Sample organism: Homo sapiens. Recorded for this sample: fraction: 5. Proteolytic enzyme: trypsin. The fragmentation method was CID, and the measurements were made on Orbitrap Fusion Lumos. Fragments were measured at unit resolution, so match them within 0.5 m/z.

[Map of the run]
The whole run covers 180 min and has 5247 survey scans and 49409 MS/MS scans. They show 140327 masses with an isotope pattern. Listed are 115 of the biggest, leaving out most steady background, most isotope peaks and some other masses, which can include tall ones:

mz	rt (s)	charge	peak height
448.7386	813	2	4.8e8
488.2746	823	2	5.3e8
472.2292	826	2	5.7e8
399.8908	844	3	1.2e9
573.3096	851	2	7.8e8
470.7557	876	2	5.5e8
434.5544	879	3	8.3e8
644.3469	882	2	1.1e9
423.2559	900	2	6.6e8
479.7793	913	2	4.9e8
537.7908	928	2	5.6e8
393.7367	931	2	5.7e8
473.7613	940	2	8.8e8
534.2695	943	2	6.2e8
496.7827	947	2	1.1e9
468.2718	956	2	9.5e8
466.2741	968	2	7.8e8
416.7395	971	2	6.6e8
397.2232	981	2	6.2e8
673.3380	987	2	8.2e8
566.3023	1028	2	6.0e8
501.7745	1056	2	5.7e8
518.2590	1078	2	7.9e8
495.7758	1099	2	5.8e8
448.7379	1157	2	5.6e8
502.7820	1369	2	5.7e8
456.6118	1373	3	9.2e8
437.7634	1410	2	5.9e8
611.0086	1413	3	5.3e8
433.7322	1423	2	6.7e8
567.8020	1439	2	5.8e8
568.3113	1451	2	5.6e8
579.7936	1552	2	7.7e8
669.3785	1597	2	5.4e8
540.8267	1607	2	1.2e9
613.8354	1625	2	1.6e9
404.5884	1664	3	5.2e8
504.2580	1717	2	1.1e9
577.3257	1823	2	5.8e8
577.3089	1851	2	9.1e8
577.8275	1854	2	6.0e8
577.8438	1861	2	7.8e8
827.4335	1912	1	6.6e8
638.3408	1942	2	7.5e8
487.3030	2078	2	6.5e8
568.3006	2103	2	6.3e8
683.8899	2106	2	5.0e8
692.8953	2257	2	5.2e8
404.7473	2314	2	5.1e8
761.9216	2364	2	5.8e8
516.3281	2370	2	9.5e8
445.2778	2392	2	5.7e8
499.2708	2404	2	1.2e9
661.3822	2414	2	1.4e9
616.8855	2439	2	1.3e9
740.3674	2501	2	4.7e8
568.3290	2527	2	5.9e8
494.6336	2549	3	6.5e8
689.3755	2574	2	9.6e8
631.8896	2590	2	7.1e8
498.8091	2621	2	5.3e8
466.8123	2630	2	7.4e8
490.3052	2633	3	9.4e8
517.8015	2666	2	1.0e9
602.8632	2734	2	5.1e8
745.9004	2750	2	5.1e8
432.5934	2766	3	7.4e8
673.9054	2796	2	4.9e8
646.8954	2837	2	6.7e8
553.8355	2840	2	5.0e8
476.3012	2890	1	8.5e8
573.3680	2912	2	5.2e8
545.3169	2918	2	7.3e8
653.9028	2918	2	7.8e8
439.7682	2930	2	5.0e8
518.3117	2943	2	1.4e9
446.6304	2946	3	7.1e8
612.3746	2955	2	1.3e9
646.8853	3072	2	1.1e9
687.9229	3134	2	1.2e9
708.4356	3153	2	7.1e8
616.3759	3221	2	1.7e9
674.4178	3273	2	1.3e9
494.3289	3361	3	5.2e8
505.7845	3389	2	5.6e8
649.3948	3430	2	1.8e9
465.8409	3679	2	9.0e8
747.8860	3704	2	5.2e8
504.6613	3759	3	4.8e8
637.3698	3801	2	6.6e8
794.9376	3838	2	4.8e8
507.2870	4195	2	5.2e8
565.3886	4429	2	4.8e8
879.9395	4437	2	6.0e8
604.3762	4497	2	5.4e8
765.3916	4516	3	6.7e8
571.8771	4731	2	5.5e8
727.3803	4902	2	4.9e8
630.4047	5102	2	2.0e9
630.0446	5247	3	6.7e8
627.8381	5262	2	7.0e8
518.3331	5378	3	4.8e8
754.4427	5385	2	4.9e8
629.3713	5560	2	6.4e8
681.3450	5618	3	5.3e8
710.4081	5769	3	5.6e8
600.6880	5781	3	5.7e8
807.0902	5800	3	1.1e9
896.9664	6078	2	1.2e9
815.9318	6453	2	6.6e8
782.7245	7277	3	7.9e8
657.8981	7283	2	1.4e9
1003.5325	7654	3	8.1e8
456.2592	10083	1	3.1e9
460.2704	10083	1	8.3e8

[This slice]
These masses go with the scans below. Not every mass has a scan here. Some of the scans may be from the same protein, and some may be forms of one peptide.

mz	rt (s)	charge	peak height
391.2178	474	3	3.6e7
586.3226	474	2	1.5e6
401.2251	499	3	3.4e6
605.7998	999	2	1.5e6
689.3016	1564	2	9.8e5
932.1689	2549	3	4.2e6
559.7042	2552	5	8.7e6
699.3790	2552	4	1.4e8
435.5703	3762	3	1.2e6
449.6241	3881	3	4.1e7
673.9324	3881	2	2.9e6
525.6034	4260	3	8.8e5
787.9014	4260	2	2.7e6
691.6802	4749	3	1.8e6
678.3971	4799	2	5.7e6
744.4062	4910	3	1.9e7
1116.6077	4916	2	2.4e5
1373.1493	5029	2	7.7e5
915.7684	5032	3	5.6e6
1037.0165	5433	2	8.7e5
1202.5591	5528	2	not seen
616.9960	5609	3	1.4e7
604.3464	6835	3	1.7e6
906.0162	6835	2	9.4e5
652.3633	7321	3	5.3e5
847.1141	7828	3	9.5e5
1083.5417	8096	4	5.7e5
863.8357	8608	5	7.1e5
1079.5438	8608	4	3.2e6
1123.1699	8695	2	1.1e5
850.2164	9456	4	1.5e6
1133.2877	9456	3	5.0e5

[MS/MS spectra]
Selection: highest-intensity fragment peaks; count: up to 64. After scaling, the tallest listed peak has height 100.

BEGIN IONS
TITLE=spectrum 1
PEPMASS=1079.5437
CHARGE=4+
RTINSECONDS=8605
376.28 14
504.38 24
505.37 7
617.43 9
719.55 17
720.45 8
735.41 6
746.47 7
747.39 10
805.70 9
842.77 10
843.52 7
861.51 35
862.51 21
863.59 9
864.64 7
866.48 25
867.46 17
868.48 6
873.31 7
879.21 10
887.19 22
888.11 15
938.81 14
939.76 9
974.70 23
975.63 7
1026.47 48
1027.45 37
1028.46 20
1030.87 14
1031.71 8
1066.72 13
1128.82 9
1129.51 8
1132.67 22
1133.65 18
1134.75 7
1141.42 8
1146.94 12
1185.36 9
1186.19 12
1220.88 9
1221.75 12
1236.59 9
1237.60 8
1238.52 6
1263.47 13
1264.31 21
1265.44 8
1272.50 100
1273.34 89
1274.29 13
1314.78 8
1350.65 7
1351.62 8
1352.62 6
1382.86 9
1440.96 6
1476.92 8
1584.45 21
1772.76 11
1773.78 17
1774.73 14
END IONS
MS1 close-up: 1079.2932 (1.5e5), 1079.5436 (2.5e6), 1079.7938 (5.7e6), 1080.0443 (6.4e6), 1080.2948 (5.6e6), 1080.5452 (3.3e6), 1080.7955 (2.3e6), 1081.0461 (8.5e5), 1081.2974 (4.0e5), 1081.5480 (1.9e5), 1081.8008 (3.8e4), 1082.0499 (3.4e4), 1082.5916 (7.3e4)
Best match: [+229.1629]-EVNYMC[+57.0215]PLNSDGYPDSLALANNSTLTIGTIDEIQK[+229.1629]
Assignment confidence: high, 90%
Other possibilities: none found
Assigned peaks: {"376.28": "y1", "504.38": "y2", "505.37": "y2 isotope", "617.43": "y3", "719.55": "b10(2+)", "735.41": "b4", "746.47": "y4", "861.51": "y5", "862.51": "y5 isotope", "866.48": "b5", "867.46": "b5 isotope", "938.81": "y15(2+)", "974.70": "y6", "975.63": "y6 isotope", "1026.47": "b6", "1027.45": "b6 isotope", "1030.87": "y17(2+)", "1128.82": "b18(2+)", "1132.67": "y8", "1133.65": "y8 isotope", "1185.36": "b19(2+)", "1220.88": "b20(2+)", "1236.59": "b8", "1237.60": "b8 isotope", "1272.50": "y22(2+)", "1350.65": "b9", "1772.76": "b13"}

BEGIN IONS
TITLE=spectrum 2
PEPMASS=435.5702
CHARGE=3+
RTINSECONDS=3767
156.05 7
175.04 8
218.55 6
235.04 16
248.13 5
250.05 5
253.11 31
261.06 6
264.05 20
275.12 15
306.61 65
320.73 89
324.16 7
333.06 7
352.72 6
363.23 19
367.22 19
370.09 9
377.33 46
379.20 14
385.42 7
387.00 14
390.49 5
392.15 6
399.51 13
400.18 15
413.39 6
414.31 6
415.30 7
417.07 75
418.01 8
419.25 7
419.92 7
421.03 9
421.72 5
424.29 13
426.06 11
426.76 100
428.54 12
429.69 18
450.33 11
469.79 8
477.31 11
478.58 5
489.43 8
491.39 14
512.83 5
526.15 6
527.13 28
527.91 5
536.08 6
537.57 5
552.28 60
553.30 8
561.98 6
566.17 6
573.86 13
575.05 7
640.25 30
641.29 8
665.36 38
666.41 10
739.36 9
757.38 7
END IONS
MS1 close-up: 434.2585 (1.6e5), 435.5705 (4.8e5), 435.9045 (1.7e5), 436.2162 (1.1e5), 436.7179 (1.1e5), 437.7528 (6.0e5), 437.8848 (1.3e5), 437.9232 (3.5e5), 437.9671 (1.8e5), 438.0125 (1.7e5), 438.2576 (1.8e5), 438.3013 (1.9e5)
Best match: [+229.1629]-HC[+57.0215]LLDIAPH
Assignment confidence: very high, 99%
Other possibilities: none found
Assigned peaks: {"156.05": "y1", "235.04": "y2-H2O", "253.11": "y2", "264.05": "b2(2+)", "320.73": "b3(2+)", "324.16": "y3", "367.22": "b1", "377.33": "b4(2+)", "429.69": "precursor-H2O(3+)", "469.79": "y8(2+)", "491.39": "b6(2+)", "527.13": "b7(2+) or b2", "552.28": "y5", "553.30": "y5 isotope", "640.25": "b3", "641.29": "b3 isotope", "665.36": "y6", "666.41": "y6 isotope"}

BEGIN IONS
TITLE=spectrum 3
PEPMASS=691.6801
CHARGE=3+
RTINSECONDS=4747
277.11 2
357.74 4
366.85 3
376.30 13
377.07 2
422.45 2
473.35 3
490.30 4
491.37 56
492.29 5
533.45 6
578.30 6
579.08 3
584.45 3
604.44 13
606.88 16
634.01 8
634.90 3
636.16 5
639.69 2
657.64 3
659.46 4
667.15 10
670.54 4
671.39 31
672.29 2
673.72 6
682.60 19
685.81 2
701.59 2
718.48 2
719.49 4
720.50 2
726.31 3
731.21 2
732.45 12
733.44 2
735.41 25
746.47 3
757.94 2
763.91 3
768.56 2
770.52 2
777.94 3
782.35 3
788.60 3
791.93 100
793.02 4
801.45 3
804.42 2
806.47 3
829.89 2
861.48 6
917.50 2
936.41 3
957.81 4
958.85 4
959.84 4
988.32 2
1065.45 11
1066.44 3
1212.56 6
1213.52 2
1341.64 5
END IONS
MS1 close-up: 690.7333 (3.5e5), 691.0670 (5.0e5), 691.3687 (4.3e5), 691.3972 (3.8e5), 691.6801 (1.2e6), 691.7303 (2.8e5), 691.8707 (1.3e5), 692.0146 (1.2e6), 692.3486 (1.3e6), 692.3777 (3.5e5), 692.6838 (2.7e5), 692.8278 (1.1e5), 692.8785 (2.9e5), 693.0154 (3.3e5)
Best match: [+42.0106]-M[+15.9949]EMEK[+229.1629]EFEQIDK[+229.1629]
Assignment confidence: low, 55%
Other possibilities: [+42.0106]-MEM[+15.9949]EK[+229.1629]EFEQIDK[+229.1629], low, 45%
Assigned peaks, taking the likeliest candidate: {"366.85": "y4(2+)", "376.30": "y1", "473.35": "y2-H2O", "491.37": "y2", "492.29": "y2 isotope", "533.45": "b6(2+)", "604.44": "y3", "606.88": "b7(2+)", "671.39": "b8(2+)", "732.45": "y4", "733.44": "y4 isotope", "735.41": "b9(2+)", "791.93": "b10(2+)", "861.48": "y5", "936.41": "b5", "1065.45": "b6", "1066.44": "b6 isotope", "1212.56": "b7", "1213.52": "b7 isotope", "1341.64": "b8"}

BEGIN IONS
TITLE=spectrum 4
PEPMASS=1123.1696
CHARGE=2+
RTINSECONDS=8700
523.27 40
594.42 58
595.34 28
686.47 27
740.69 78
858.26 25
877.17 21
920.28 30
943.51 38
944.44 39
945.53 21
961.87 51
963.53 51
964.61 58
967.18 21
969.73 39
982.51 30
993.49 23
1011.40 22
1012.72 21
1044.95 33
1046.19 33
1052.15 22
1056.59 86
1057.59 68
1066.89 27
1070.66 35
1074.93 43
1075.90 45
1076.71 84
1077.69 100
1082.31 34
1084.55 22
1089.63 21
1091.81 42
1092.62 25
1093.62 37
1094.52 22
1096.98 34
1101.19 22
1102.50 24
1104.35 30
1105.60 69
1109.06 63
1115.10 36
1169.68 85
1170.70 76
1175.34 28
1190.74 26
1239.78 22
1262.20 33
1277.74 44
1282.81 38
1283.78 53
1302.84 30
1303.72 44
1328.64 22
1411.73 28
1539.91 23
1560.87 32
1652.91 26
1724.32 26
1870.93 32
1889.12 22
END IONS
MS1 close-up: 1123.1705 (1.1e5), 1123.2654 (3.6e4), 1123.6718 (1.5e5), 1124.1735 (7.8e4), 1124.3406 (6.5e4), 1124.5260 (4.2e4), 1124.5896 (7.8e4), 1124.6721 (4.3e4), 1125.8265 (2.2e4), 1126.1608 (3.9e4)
Best match: [+229.1629]-QSQLQELILQQIAFK[+229.1629]
Assignment confidence: high, 95%
Other possibilities: none found
Assigned peaks: {"523.27": "y2", "594.42": "y3", "595.34": "y3 isotope", "686.47": "b4", "943.51": "b6", "963.53": "y6", "1056.59": "b7", "1057.59": "b7 isotope", "1076.71": "y7", "1169.68": "b8", "1170.70": "b8 isotope", "1282.81": "b9", "1302.84": "y9"}

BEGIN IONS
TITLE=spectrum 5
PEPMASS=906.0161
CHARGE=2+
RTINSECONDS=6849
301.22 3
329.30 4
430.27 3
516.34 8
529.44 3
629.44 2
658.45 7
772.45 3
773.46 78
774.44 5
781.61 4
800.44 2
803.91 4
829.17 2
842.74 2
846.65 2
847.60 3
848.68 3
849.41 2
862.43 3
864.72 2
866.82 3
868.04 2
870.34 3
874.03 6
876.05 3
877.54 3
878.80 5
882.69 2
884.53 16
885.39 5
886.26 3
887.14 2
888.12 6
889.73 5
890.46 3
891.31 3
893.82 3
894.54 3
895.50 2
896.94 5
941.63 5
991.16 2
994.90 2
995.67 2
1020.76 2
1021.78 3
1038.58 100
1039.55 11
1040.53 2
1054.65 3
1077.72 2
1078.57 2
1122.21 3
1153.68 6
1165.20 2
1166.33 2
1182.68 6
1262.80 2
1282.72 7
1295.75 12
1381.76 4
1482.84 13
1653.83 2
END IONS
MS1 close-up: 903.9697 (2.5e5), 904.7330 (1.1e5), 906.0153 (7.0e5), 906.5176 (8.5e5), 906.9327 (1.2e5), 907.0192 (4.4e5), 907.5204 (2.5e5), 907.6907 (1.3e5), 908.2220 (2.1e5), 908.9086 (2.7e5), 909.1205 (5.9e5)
Best match: [+229.1629]-VTVEDPALQIPPFR
Assignment confidence: very high, 99%
Other possibilities: none found
Assigned peaks: {"301.22": "a1", "329.30": "b1", "430.27": "b2", "516.34": "y4", "529.44": "b3", "629.44": "y5", "658.45": "b4", "773.46": "b5", "774.44": "b5 isotope", "1038.58": "y9", "1039.55": "y9 isotope", "1054.65": "b8", "1153.68": "y10", "1182.68": "b9", "1282.72": "y11", "1295.75": "b10", "1381.76": "y12", "1482.84": "y13"}

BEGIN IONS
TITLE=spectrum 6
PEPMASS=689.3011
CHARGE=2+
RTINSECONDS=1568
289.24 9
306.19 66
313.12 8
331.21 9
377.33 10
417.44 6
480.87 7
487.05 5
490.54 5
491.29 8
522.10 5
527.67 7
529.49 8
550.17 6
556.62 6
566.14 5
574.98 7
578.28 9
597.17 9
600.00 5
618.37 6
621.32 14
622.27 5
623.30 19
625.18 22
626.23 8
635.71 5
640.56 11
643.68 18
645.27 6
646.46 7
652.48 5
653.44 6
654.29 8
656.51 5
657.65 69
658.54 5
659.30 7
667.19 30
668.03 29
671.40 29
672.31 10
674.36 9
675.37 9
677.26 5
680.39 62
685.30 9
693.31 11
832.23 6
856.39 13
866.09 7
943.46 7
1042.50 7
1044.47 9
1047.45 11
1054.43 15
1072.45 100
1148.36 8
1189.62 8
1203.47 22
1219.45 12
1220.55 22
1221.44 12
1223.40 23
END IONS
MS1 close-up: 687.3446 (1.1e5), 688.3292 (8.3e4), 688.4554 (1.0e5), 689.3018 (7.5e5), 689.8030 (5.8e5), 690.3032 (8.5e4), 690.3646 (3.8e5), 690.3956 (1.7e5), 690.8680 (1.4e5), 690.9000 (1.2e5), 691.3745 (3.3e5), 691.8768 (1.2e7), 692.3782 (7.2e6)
Best match: [+229.1629]-TC[+57.0215]SDYSEMR
Assignment confidence: very high, 99%
Other possibilities: none found
Assigned peaks: {"306.19": "y2", "331.21": "b1", "491.29": "b2", "522.10": "y4", "578.28": "b3", "675.37": "b4-H2O", "680.39": "precursor-H2O(2+)", "685.30": "y5", "693.31": "b4", "856.39": "b5", "943.46": "b6", "1044.47": "a7", "1047.45": "y8", "1054.43": "b7-H2O", "1072.45": "b7", "1203.47": "b8"}

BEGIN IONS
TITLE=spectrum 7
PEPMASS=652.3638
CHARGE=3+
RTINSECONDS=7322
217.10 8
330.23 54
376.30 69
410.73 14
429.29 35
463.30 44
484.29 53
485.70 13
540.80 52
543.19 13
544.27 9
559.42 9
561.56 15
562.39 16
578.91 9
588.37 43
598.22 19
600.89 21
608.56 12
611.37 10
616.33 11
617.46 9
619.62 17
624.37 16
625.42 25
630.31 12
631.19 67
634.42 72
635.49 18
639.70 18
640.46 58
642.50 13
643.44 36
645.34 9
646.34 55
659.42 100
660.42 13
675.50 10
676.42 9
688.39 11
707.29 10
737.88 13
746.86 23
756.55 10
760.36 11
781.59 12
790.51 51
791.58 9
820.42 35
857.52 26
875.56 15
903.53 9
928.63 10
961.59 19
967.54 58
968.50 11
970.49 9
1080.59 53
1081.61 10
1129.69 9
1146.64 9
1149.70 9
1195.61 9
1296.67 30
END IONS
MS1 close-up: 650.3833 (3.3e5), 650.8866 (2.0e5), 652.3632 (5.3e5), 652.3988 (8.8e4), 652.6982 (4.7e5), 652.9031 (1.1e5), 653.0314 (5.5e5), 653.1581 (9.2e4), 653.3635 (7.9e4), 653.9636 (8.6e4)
Best match: [+229.1629]-MMSQLFLDTPVSK[+229.1629]
Assignment confidence: very high, 99%
Other possibilities: none found
Assigned peaks: {"330.23": "y4(2+)", "376.30": "y1", "463.30": "y2", "484.29": "b6(2+)", "540.80": "b7(2+)", "559.42": "y8-H2O(2+)", "562.39": "y3", "598.22": "b8(2+)", "646.34": "precursor-H2O(3+)", "659.42": "y4", "660.42": "y4 isotope", "707.29": "b4", "737.88": "b11-H2O(2+)", "746.86": "b11(2+)", "760.36": "y5", "781.59": "b12-H2O(2+)", "790.51": "b12(2+)", "820.42": "b5", "857.52": "y6-H2O", "875.56": "y6", "967.54": "b6", "968.50": "b6 isotope", "1080.59": "b7", "1081.61": "b7 isotope", "1195.61": "b8", "1296.67": "b9"}

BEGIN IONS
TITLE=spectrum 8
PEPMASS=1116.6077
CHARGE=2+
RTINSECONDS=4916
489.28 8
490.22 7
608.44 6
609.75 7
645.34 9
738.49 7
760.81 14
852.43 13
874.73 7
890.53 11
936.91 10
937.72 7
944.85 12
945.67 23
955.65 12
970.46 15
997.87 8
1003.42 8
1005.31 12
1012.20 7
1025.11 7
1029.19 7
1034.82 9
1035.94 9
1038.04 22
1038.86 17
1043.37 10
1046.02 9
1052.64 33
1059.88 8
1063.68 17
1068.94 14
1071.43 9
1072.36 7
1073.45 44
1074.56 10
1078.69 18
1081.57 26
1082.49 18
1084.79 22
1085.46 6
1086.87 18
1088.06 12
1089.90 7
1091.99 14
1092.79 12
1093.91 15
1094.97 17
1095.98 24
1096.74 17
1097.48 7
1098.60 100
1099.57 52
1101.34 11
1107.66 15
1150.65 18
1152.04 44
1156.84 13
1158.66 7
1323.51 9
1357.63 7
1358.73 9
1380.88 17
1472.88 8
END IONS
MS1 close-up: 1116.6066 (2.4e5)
Best match: [+229.1629]-LHQEDNDYINASLIK[+229.1629] isolated at M+1
Assignment confidence: moderate, 80%
Other possibilities: none found
Assigned peaks: {"489.28": "y2", "608.44": "b3", "760.81": "y5", "852.43": "b5", "874.73": "y6", "1063.68": "b7-H2O", "1081.57": "b7", "1082.49": "b7 isotope", "1150.65": "y8", "1357.63": "b9"}

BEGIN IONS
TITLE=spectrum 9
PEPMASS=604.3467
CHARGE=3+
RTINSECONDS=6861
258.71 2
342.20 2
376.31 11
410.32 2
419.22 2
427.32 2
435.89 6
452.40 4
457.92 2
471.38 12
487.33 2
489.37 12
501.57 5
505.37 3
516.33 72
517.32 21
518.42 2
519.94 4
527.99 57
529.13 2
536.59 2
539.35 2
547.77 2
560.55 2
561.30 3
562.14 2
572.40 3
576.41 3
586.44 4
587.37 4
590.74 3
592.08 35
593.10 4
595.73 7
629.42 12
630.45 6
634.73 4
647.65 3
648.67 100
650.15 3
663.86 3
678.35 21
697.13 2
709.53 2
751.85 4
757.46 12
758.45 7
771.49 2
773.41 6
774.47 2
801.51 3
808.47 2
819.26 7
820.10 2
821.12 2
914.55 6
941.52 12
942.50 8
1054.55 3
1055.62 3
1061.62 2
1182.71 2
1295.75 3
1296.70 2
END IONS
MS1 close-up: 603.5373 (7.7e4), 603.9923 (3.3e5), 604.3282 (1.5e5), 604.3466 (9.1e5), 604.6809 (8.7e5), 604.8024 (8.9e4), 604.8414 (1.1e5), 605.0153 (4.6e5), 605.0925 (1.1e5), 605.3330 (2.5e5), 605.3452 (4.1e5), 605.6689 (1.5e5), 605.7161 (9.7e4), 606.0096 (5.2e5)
Same neutral mass as scan 5, in a different charge state and at about the same time. The peaks in common include scan 5's b5, b8, b9, b10, y4 and y5.
Best match: [+229.1629]-VTVEDPALQIPPFR
Assignment confidence: very high, 99%
Other possibilities: none found
Assigned peaks: {"419.22": "y3", "471.38": "b7(2+) or y8(2+)", "516.33": "y4", "517.32": "y4 isotope", "519.94": "y9(2+)", "527.99": "b8(2+)", "592.08": "b9(2+)", "629.42": "y5", "648.67": "b10(2+)", "697.13": "b11(2+)", "757.46": "y6", "758.45": "y6 isotope", "773.41": "b5", "774.47": "b5 isotope", "941.52": "y8 or b7", "1054.55": "b8", "1182.71": "b9", "1295.75": "b10", "1296.70": "b10 isotope"}

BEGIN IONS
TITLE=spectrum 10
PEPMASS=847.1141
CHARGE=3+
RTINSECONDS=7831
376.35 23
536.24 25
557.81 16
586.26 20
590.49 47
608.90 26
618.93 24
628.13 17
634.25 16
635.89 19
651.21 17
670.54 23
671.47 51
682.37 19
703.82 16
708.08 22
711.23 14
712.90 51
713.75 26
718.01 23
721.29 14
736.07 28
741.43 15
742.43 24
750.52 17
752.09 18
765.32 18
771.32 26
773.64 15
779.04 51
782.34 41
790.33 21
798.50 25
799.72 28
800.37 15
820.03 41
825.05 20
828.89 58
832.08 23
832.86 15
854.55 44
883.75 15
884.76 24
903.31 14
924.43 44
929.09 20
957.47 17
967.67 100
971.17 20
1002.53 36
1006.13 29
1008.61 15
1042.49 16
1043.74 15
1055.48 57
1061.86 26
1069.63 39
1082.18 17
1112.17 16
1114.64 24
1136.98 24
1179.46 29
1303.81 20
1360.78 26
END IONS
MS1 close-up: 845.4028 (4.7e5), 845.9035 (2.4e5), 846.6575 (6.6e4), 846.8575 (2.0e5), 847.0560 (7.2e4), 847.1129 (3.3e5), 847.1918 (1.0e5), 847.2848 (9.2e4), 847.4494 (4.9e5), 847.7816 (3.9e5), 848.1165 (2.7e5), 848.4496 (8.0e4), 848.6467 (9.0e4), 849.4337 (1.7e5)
Best match: [+229.1629]-LGDLLISQFSGPSAEQMC[+57.0215]K[+229.1629]
Assignment confidence: very high, 99%
Other possibilities: none found
Assigned peaks: {"376.35": "y1", "536.24": "y2", "590.49": "y8(2+)", "608.90": "b9(2+)", "618.93": "y9(2+)", "736.07": "y11(2+)", "741.43": "b5", "800.37": "y12(2+)", "854.55": "b6", "924.43": "y5", "1002.53": "b17(2+)", "1069.63": "b8", "1179.46": "y8", "1303.81": "b10", "1360.78": "b11"}

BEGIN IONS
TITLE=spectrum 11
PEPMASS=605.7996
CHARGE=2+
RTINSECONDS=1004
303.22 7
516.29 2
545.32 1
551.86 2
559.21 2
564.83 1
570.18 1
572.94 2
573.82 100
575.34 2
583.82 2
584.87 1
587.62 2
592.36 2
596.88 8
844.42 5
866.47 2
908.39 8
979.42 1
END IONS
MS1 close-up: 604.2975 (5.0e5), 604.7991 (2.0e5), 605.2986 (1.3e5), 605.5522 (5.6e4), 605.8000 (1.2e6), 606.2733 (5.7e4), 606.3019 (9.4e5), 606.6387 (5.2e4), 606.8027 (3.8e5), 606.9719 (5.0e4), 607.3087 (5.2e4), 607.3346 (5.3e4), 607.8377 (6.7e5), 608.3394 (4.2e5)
Best match: [+229.1629]-DTVTM[+15.9949]DAGR
Assignment confidence: high, 90%
Other possibilities: none found
Assigned peaks: {"303.22": "y3", "545.32": "b3", "596.88": "precursor-H2O(2+)", "908.39": "b6", "979.42": "b7"}

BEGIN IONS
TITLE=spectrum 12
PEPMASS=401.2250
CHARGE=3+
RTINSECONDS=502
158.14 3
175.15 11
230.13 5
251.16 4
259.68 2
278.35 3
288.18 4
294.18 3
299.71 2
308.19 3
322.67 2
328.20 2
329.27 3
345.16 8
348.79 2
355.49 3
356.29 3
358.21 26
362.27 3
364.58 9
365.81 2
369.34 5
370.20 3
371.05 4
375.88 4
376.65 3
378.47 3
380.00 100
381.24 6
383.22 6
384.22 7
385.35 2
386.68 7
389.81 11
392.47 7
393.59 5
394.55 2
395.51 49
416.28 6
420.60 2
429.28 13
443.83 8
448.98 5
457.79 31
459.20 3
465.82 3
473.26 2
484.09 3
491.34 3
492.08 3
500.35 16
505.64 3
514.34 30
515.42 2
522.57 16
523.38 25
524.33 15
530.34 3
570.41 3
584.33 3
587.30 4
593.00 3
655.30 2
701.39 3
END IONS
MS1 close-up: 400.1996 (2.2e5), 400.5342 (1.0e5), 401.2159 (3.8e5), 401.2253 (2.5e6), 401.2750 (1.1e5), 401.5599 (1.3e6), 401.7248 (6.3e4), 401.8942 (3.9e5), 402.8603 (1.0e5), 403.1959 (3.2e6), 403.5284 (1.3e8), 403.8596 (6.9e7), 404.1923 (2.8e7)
Best match: [+229.1629]-DRNGNQLR
Assignment confidence: very high, 99%
Other possibilities: none found
Assigned peaks: {"175.15": "y1", "288.18": "y2", "345.16": "b1", "395.51": "precursor-H2O(3+)", "416.28": "y3", "429.28": "y7(2+)", "457.79": "b6(2+)", "514.34": "b7(2+)", "530.34": "y4", "701.39": "y6"}

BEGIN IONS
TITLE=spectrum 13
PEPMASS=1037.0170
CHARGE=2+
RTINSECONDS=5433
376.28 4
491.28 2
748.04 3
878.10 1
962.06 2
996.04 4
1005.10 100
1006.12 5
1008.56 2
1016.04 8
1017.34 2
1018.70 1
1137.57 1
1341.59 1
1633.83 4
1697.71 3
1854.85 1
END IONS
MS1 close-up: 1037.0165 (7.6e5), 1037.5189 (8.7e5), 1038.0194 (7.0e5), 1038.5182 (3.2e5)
Best match: [+42.0106]-M[+15.9949]EMEK[+229.1629]EFEQIDK[+229.1629]
Assignment confidence: moderate, 80%
Other possibilities: [+42.0106]-MEM[+15.9949]EK[+229.1629]EFEQIDK[+229.1629], very low, 5%
Assigned peaks, taking the likeliest candidate: {"376.28": "y1", "491.28": "y2", "748.04": "y8(2+)", "1008.56": "y6", "1137.57": "y7", "1341.59": "b8", "1697.71": "b11"}

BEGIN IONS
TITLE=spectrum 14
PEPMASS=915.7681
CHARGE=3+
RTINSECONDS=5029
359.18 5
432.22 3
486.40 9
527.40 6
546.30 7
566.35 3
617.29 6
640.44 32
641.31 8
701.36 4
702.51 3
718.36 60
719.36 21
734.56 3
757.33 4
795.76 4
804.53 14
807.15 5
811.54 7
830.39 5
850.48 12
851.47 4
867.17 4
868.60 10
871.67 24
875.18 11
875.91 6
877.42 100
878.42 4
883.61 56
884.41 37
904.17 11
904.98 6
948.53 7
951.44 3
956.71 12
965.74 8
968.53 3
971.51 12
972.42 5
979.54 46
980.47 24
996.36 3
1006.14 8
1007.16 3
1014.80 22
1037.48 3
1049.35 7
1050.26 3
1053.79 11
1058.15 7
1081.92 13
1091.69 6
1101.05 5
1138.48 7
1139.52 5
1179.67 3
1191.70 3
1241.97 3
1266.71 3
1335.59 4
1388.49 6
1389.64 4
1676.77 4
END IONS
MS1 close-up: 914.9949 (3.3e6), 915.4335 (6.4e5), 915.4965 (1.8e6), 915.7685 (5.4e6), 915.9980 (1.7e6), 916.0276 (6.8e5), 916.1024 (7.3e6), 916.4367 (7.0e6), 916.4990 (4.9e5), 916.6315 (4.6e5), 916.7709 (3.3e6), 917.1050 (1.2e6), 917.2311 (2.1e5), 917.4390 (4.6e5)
Best match: [+229.1629]-EPALPLEPDSGGNTS[+79.9663]PGVTANGEAR
Assignment confidence: very high, 98%
Other possibilities: none found
Assigned peaks: {"359.18": "b1", "432.22": "y4", "486.40": "y10(2+)", "527.40": "b3", "546.30": "y5", "617.29": "y6", "640.44": "b4", "641.31": "b4 isotope", "701.36": "y7-NH3", "718.36": "y7", "719.36": "y7 isotope", "734.56": "y15(2+)", "804.53": "b14(2+)", "850.48": "b6", "851.47": "b6 isotope", "875.18": "y18-H2O(2+) or y18-NH3(2+)", "948.53": "y19(2+)", "965.74": "b18-H3PO4(2+)", "971.51": "y10", "972.42": "y10 isotope", "979.54": "b7", "980.47": "b7 isotope", "1014.80": "b18(2+)", "1053.79": "y21(2+)", "1091.69": "b20-H2O(2+)", "1138.48": "y11", "1139.52": "y11 isotope", "1191.70": "b9", "1676.77": "b15-H3PO4"}

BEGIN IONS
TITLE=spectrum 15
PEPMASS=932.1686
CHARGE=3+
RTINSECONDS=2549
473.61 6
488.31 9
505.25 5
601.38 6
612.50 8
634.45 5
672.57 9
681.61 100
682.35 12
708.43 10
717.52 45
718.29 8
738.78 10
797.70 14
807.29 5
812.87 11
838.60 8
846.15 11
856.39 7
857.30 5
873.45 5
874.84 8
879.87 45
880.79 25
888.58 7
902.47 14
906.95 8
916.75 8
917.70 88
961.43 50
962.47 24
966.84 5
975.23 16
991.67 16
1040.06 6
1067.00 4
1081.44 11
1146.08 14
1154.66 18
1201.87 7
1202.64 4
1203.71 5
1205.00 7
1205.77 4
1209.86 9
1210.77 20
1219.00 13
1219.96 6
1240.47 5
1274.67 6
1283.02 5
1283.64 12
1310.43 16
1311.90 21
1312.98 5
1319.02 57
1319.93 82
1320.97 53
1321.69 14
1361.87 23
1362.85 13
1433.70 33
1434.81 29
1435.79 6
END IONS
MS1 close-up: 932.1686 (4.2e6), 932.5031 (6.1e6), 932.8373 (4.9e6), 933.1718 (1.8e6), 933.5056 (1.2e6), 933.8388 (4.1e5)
Best match: [+229.1629]-EETQEDK[+229.1629]DC[+57.0215]PIK[+229.1629]EEK[+229.1629]
Assignment confidence: very high, 99%
Other possibilities: none found
Assigned peaks: {"488.31": "b2", "505.25": "y2", "601.38": "y6(2+)", "634.45": "y3", "672.57": "y7-H2O(2+)", "681.61": "y7(2+)", "708.43": "b8-H2O(2+)", "717.52": "b4 or b8(2+)", "738.78": "y8(2+)", "797.70": "b9(2+)", "812.87": "y14(3+)", "846.15": "b10(2+)", "902.47": "b11(2+)", "917.70": "y9(2+)", "961.43": "b6", "962.47": "b6 isotope", "975.23": "y10(2+)", "991.67": "y4", "1081.44": "b12(2+)", "1201.87": "y6", "1219.00": "y14(2+)", "1361.87": "y7", "1362.85": "y7 isotope", "1433.70": "b8", "1434.81": "b8 isotope"}

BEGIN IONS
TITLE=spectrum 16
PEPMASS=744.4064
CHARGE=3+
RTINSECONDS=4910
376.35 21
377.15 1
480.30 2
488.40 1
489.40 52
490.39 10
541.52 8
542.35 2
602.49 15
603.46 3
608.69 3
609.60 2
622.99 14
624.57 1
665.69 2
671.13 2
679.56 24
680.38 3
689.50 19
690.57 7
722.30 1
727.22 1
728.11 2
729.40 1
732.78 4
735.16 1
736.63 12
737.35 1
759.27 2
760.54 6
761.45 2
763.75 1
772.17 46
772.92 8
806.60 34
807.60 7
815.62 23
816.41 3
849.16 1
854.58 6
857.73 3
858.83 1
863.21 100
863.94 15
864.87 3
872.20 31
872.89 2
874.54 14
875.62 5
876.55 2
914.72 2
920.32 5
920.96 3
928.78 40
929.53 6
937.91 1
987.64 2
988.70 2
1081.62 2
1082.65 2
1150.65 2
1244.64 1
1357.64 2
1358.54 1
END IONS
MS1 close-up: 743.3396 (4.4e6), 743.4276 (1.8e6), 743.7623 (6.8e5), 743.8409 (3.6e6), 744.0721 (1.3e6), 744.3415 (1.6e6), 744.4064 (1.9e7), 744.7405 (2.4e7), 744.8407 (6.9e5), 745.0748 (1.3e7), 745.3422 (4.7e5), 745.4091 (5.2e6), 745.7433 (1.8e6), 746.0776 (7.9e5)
Best match: [+229.1629]-LHQEDNDYINASLIK[+229.1629]
Assignment confidence: very high, 99%
Other possibilities: none found
Assigned peaks: {"376.35": "y1", "377.15": "y1 isotope", "489.40": "y2", "490.39": "y2 isotope", "541.52": "b7(2+)", "602.49": "y3", "603.46": "y3 isotope", "622.99": "b8(2+)", "679.56": "b9(2+)", "689.50": "y4", "736.63": "b10(2+)", "760.54": "y5", "761.45": "y5 isotope", "772.17": "b11(2+)", "806.60": "b12-H2O(2+)", "815.62": "b12(2+)", "863.21": "b13-H2O(2+)", "872.20": "b13(2+)", "874.54": "y6", "875.62": "y6 isotope", "928.78": "b14(2+)", "987.64": "y7", "1244.64": "b8", "1357.64": "b9", "1358.54": "b9 isotope"}

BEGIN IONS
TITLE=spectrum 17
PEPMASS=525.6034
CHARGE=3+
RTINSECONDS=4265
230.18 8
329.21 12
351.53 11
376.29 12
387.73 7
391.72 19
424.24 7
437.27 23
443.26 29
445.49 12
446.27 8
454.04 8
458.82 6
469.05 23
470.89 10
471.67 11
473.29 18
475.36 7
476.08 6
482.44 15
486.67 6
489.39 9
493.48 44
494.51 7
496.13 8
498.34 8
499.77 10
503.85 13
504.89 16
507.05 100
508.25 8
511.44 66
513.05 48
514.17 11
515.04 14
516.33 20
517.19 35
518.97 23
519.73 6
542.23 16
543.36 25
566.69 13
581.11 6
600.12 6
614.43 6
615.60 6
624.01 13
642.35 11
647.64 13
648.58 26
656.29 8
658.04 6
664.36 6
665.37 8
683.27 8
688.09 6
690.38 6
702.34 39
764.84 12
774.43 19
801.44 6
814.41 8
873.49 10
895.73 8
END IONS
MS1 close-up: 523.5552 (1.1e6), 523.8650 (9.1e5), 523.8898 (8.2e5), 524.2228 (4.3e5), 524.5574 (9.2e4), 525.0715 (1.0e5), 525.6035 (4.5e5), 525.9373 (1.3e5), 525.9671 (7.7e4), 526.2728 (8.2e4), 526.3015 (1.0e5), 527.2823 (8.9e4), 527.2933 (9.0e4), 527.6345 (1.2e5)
Best match: [+229.1629]-DVLGC[+57.0215]VC[+57.0215]VNPGR
Assignment confidence: high, 90%
Other possibilities: none found
Assigned peaks: {"329.21": "y3", "437.27": "b6(2+)", "443.26": "y4", "517.19": "b7(2+)", "542.23": "y5", "566.69": "y10(2+) or b8(2+)", "614.43": "b4", "624.01": "b9(2+)", "702.34": "y6", "774.43": "b5", "801.44": "y7", "873.49": "b6"}

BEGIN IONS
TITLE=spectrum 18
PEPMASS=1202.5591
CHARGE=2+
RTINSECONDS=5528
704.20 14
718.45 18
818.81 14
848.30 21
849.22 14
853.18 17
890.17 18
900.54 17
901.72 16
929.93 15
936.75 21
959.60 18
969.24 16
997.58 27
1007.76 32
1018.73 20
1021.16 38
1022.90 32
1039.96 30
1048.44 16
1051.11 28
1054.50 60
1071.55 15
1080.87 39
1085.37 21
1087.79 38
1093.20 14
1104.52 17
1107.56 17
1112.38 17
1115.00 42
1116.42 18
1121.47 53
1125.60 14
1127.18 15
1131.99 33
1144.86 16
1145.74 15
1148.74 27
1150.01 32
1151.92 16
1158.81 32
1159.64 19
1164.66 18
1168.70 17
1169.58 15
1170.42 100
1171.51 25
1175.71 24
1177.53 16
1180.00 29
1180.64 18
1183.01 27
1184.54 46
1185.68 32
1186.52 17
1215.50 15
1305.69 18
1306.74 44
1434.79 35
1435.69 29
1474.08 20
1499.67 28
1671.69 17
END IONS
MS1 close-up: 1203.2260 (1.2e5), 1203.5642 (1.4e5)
Best match: unidentified

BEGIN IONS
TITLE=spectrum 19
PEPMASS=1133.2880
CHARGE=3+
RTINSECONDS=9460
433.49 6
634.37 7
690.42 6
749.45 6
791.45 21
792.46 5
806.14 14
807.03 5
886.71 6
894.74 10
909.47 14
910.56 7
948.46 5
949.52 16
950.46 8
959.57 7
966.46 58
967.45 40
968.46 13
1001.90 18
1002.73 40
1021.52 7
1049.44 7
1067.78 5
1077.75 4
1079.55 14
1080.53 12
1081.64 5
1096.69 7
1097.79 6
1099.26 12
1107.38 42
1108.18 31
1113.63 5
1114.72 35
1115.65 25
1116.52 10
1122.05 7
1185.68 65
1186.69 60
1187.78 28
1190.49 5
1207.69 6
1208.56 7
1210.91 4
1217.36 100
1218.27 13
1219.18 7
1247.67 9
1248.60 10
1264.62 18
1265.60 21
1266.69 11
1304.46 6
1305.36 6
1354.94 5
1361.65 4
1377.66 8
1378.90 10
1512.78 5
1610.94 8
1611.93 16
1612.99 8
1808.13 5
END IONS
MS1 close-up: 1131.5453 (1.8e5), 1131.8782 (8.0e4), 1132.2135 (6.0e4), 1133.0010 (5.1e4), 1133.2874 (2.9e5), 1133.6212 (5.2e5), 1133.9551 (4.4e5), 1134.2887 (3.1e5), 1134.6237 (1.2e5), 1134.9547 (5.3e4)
Best match: [+229.1629]-IEAFTPLLAPAQEPVTLLGQIGC[+57.0215]DSNGK[+229.1629]
Assignment confidence: very high, 99%
Other possibilities: none found
Assigned peaks: {"634.37": "y4", "690.42": "b4", "749.45": "y5", "791.45": "b5", "792.46": "b5 isotope", "806.14": "b13(2+)", "894.74": "y15(2+)", "909.47": "y6", "910.56": "y6 isotope", "948.46": "y7-H2O", "949.52": "y7-NH3", "950.46": "y7-NH3 isotope", "966.46": "y7", "967.45": "y7 isotope", "1067.78": "b18(2+)", "1079.55": "y8", "1107.38": "y19(2+)", "1114.72": "b8", "1115.65": "b8 isotope", "1185.68": "b9", "1186.69": "b9 isotope", "1264.62": "y10", "1304.46": "y23(2+)", "1354.94": "y24(2+)", "1377.66": "y11", "1610.94": "b13"}

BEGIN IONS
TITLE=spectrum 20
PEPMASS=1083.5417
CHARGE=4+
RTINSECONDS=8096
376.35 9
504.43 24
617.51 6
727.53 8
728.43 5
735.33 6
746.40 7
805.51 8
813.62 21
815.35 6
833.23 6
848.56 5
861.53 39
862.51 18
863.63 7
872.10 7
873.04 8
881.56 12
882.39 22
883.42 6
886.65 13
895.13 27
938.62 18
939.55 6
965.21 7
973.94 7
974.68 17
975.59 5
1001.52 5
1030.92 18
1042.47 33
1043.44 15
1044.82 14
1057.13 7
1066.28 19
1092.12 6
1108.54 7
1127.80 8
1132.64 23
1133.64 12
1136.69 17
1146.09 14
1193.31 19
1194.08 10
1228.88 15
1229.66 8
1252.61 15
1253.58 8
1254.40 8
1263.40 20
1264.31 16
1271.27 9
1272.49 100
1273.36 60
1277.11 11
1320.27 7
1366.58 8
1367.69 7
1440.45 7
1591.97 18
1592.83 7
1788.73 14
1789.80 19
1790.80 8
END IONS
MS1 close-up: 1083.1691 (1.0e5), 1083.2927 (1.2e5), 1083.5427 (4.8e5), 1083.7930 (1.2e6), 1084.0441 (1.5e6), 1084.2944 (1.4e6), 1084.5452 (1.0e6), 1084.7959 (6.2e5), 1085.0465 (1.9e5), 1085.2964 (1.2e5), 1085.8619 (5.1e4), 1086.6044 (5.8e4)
Against scan 1, this peptide measures about 15.99 Da heavier. Recurring here: that scan's y3, y4, y5, y6, y8, y15(2+), y17(2+) and y22(2+). Shifted by that mass: scan 1's b5 to 882.39, b6 to 1042.47, b8 to 1252.61, b9 to 1366.58, b13 to 1788.73.
Best match: [+229.1629]-EVNYM[+15.9949]C[+57.0215]PLNSDGYPDSLALANNSTLTIGTIDEIQK[+229.1629]
Assignment confidence: very high, 99%
Other possibilities: none found
Assigned peaks: {"376.35": "y1", "504.43": "y2", "617.51": "y3", "735.33": "b4", "746.40": "y4", "813.62": "b12(2+)", "861.53": "y5", "862.51": "y5 isotope", "881.56": "y14(2+)", "882.39": "b5", "883.42": "b5 isotope", "895.13": "b13(2+)", "938.62": "y15(2+)", "974.68": "y6", "975.59": "y6 isotope", "1030.92": "y17(2+)", "1042.47": "b6", "1043.44": "b6 isotope", "1057.13": "y18-H2O(2+)", "1066.28": "y18(2+)", "1092.12": "b17-H2O(2+)", "1132.64": "y8", "1133.64": "y8 isotope", "1136.69": "b18(2+)", "1193.31": "b19(2+)", "1228.88": "b20(2+)", "1252.61": "b8", "1253.58": "b8 isotope", "1263.40": "y22-H2O(2+)", "1272.49": "y22(2+)", "1366.58": "b9", "1367.69": "b9 isotope", "1788.73": "b13"}

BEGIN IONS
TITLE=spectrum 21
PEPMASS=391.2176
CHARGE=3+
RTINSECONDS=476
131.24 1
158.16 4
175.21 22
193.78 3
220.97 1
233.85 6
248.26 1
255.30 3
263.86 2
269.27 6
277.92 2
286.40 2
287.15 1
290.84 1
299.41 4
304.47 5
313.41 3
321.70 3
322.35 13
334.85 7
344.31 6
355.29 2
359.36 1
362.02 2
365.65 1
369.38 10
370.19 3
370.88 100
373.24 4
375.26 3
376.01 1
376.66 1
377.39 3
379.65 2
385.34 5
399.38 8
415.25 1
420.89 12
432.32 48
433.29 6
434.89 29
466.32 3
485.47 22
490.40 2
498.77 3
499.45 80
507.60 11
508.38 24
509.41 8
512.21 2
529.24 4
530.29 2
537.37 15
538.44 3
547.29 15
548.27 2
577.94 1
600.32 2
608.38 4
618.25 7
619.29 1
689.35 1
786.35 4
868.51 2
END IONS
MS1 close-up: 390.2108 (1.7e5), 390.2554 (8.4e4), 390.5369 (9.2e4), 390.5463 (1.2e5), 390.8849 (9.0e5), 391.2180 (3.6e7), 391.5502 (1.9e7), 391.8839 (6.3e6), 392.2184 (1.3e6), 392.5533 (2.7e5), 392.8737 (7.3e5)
Best match: [+229.1629]-RPAADGAER
Assignment confidence: very high, 99%
Other possibilities: none found
Assigned peaks: {"158.16": "y1-NH3", "175.21": "y1", "193.78": "b1(2+)", "277.92": "b3(2+)", "313.41": "b4(2+)", "370.88": "b5(2+)", "375.26": "y3", "399.38": "b6(2+)", "432.32": "y4", "433.29": "y4 isotope", "434.89": "b7(2+)", "466.32": "b2-NH3", "499.45": "b8(2+)", "537.37": "b3-NH3", "538.44": "b3-NH3 isotope", "547.29": "y5", "548.27": "y5 isotope", "618.25": "y6", "619.29": "y6 isotope", "689.35": "y7", "786.35": "y8"}

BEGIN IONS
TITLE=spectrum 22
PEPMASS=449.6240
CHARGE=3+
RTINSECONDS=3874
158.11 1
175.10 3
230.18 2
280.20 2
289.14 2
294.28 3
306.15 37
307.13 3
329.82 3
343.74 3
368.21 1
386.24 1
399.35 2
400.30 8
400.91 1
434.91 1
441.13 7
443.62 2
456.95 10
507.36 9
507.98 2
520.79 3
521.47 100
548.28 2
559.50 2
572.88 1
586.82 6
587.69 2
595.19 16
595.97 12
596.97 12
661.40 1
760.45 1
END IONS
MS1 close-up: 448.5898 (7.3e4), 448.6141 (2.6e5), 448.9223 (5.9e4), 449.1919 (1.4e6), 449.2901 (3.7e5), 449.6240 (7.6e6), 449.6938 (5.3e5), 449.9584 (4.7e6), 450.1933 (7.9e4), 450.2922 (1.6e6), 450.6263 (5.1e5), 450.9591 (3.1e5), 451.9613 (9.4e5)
Best match: [+229.1629]-K[+229.1629]VLLEMR
Assignment confidence: very high, 99%
Other possibilities: none found
Assigned peaks: {"175.10": "y1", "294.28": "b1(2+)", "306.15": "y2", "343.74": "b2(2+)", "400.30": "b3(2+)", "456.95": "b4(2+)", "521.47": "b5(2+)", "548.28": "y4", "559.50": "a1", "586.82": "b6(2+)", "661.40": "y5", "760.45": "y6"}

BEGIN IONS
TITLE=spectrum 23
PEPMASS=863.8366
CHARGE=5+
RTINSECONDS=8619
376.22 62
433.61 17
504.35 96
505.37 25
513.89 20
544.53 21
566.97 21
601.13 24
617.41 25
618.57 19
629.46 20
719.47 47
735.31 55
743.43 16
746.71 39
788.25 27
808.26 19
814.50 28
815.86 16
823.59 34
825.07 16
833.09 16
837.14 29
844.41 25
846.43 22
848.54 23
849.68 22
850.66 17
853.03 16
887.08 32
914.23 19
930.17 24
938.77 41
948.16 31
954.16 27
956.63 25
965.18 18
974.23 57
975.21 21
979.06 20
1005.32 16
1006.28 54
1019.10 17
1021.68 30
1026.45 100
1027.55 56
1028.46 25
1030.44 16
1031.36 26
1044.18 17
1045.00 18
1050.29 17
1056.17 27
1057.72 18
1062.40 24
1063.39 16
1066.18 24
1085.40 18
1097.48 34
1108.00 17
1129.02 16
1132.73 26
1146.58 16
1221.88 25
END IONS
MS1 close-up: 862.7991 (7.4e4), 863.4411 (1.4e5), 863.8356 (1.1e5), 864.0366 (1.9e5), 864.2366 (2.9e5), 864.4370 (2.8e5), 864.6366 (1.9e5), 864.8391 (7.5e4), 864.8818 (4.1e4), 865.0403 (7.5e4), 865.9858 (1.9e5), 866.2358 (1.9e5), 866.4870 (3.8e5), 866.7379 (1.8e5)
The same neutral mass as scan 1, at another charge and at about the same time. Recurring here: that scan's b6, y1, y2, y3, y4, y8, y15(2+) and y17(2+).
Best match: [+229.1629]-EVNYMC[+57.0215]PLNSDGYPDSLALANNSTLTIGTIDEIQK[+229.1629]
Assignment confidence: high, 90%
Other possibilities: none found
Assigned peaks: {"376.22": "y1", "504.35": "y2", "505.37": "y2 isotope", "566.97": "y8(2+)", "617.41": "y3", "735.31": "b4", "746.71": "y4", "844.41": "y5-NH3", "887.08": "b13(2+)", "938.77": "y15(2+)", "956.63": "y6-H2O", "974.23": "y16(2+) or y6", "1026.45": "b6", "1027.55": "b6 isotope", "1030.44": "y17(2+)", "1066.18": "y18(2+)", "1132.73": "y8"}

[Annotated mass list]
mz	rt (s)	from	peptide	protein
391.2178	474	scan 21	[+229.1629]-RPAADGAER	POLA2
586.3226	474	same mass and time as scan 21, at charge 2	[+229.1629]-RPAADGAER	POLA2
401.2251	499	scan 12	[+229.1629]-DRNGNQLR	ARHGEF2
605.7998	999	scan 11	[+229.1629]-DTVTM[+15.9949]DAGR	DLG5
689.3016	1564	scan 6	[+229.1629]-TC[+57.0215]SDYSEMR	DLG5
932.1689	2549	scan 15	[+229.1629]-EETQEDK[+229.1629]DC[+57.0215]PIK[+229.1629]EEK[+229.1629]	PTPN1
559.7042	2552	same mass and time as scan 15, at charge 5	[+229.1629]-EETQEDK[+229.1629]DC[+57.0215]PIK[+229.1629]EEK[+229.1629]	PTPN1
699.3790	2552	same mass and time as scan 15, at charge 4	[+229.1629]-EETQEDK[+229.1629]DC[+57.0215]PIK[+229.1629]EEK[+229.1629]	PTPN1
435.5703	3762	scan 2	[+229.1629]-HC[+57.0215]LLDIAPH	DLG5
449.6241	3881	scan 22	[+229.1629]-K[+229.1629]VLLEMR	PTPN1
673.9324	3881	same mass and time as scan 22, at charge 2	[+229.1629]-K[+229.1629]VLLEMR	PTPN1
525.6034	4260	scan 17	[+229.1629]-DVLGC[+57.0215]VC[+57.0215]VNPGR	POLA2
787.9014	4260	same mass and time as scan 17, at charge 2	[+229.1629]-DVLGC[+57.0215]VC[+57.0215]VNPGR	POLA2
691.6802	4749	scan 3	[+42.0106]-M[+15.9949]EMEK[+229.1629]EFEQIDK[+229.1629] (site uncertain)	PTPN1
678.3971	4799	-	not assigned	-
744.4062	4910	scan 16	[+229.1629]-LHQEDNDYINASLIK[+229.1629]	PTPN1
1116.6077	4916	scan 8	[+229.1629]-LHQEDNDYINASLIK[+229.1629] isolated at M+1 (uncertain)	PTPN1, if the peptide is right
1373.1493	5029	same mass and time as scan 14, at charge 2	[+229.1629]-EPALPLEPDSGGNTS[+79.9663]PGVTANGEAR	ARHGEF2
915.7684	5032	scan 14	[+229.1629]-EPALPLEPDSGGNTS[+79.9663]PGVTANGEAR	ARHGEF2
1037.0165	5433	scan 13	[+42.0106]-M[+15.9949]EMEK[+229.1629]EFEQIDK[+229.1629] (site uncertain)	PTPN1
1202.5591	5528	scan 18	not assigned	-
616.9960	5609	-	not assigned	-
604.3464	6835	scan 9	[+229.1629]-VTVEDPALQIPPFR	AQR
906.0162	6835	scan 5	[+229.1629]-VTVEDPALQIPPFR	AQR
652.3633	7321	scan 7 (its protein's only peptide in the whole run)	[+229.1629]-MMSQLFLDTPVSK[+229.1629]	PKD2 (rests on one peptide)
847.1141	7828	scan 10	[+229.1629]-LGDLLISQFSGPSAEQMC[+57.0215]K[+229.1629]	ARHGEF2
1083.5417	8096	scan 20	[+229.1629]-EVNYM[+15.9949]C[+57.0215]PLNSDGYPDSLALANNSTLTIGTIDEIQK[+229.1629]	DDB1
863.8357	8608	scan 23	[+229.1629]-EVNYMC[+57.0215]PLNSDGYPDSLALANNSTLTIGTIDEIQK[+229.1629]	DDB1
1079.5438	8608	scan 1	[+229.1629]-EVNYMC[+57.0215]PLNSDGYPDSLALANNSTLTIGTIDEIQK[+229.1629]	DDB1
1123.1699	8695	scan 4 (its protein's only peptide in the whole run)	[+229.1629]-QSQLQELILQQIAFK[+229.1629]	TFDP1 (rests on one peptide)
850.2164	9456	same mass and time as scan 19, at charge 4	[+229.1629]-IEAFTPLLAPAQEPVTLLGQIGC[+57.0215]DSNGK[+229.1629]	POLA2
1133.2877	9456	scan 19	[+229.1629]-IEAFTPLLAPAQEPVTLLGQIGC[+57.0215]DSNGK[+229.1629]	POLA2

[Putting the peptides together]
- Scans 2, 6 and 11: 3 peptides of Disks large homolog 5 (DLG5, Q8TDM6). These scans cover residues 482-490, 1239-1247 and 1815-1823 of its 1919 residues.
- Scans 3, 13, 15, 16 and 22: 4 peptides of Tyrosine-protein phosphatase non-receptor type 1 (PTPN1, P18031). These scans cover residues 1-12, 59-73, 248-254 and 336-350 of its 435 residues. Scan 8 may belong here too.
- Scans 10, 12 and 14: 3 peptides of Rho guanine nucleotide exchange factor 2 (ARHGEF2, Q92974). These scans cover residues 318-336, 682-706 and 725-732 of its 986 residues.
- Scans 17, 19 and 21: 3 peptides of DNA polymerase alpha subunit B (POLA2, Q14181). These scans cover residues 237-264, 550-561 and 578-586 of its 598 residues.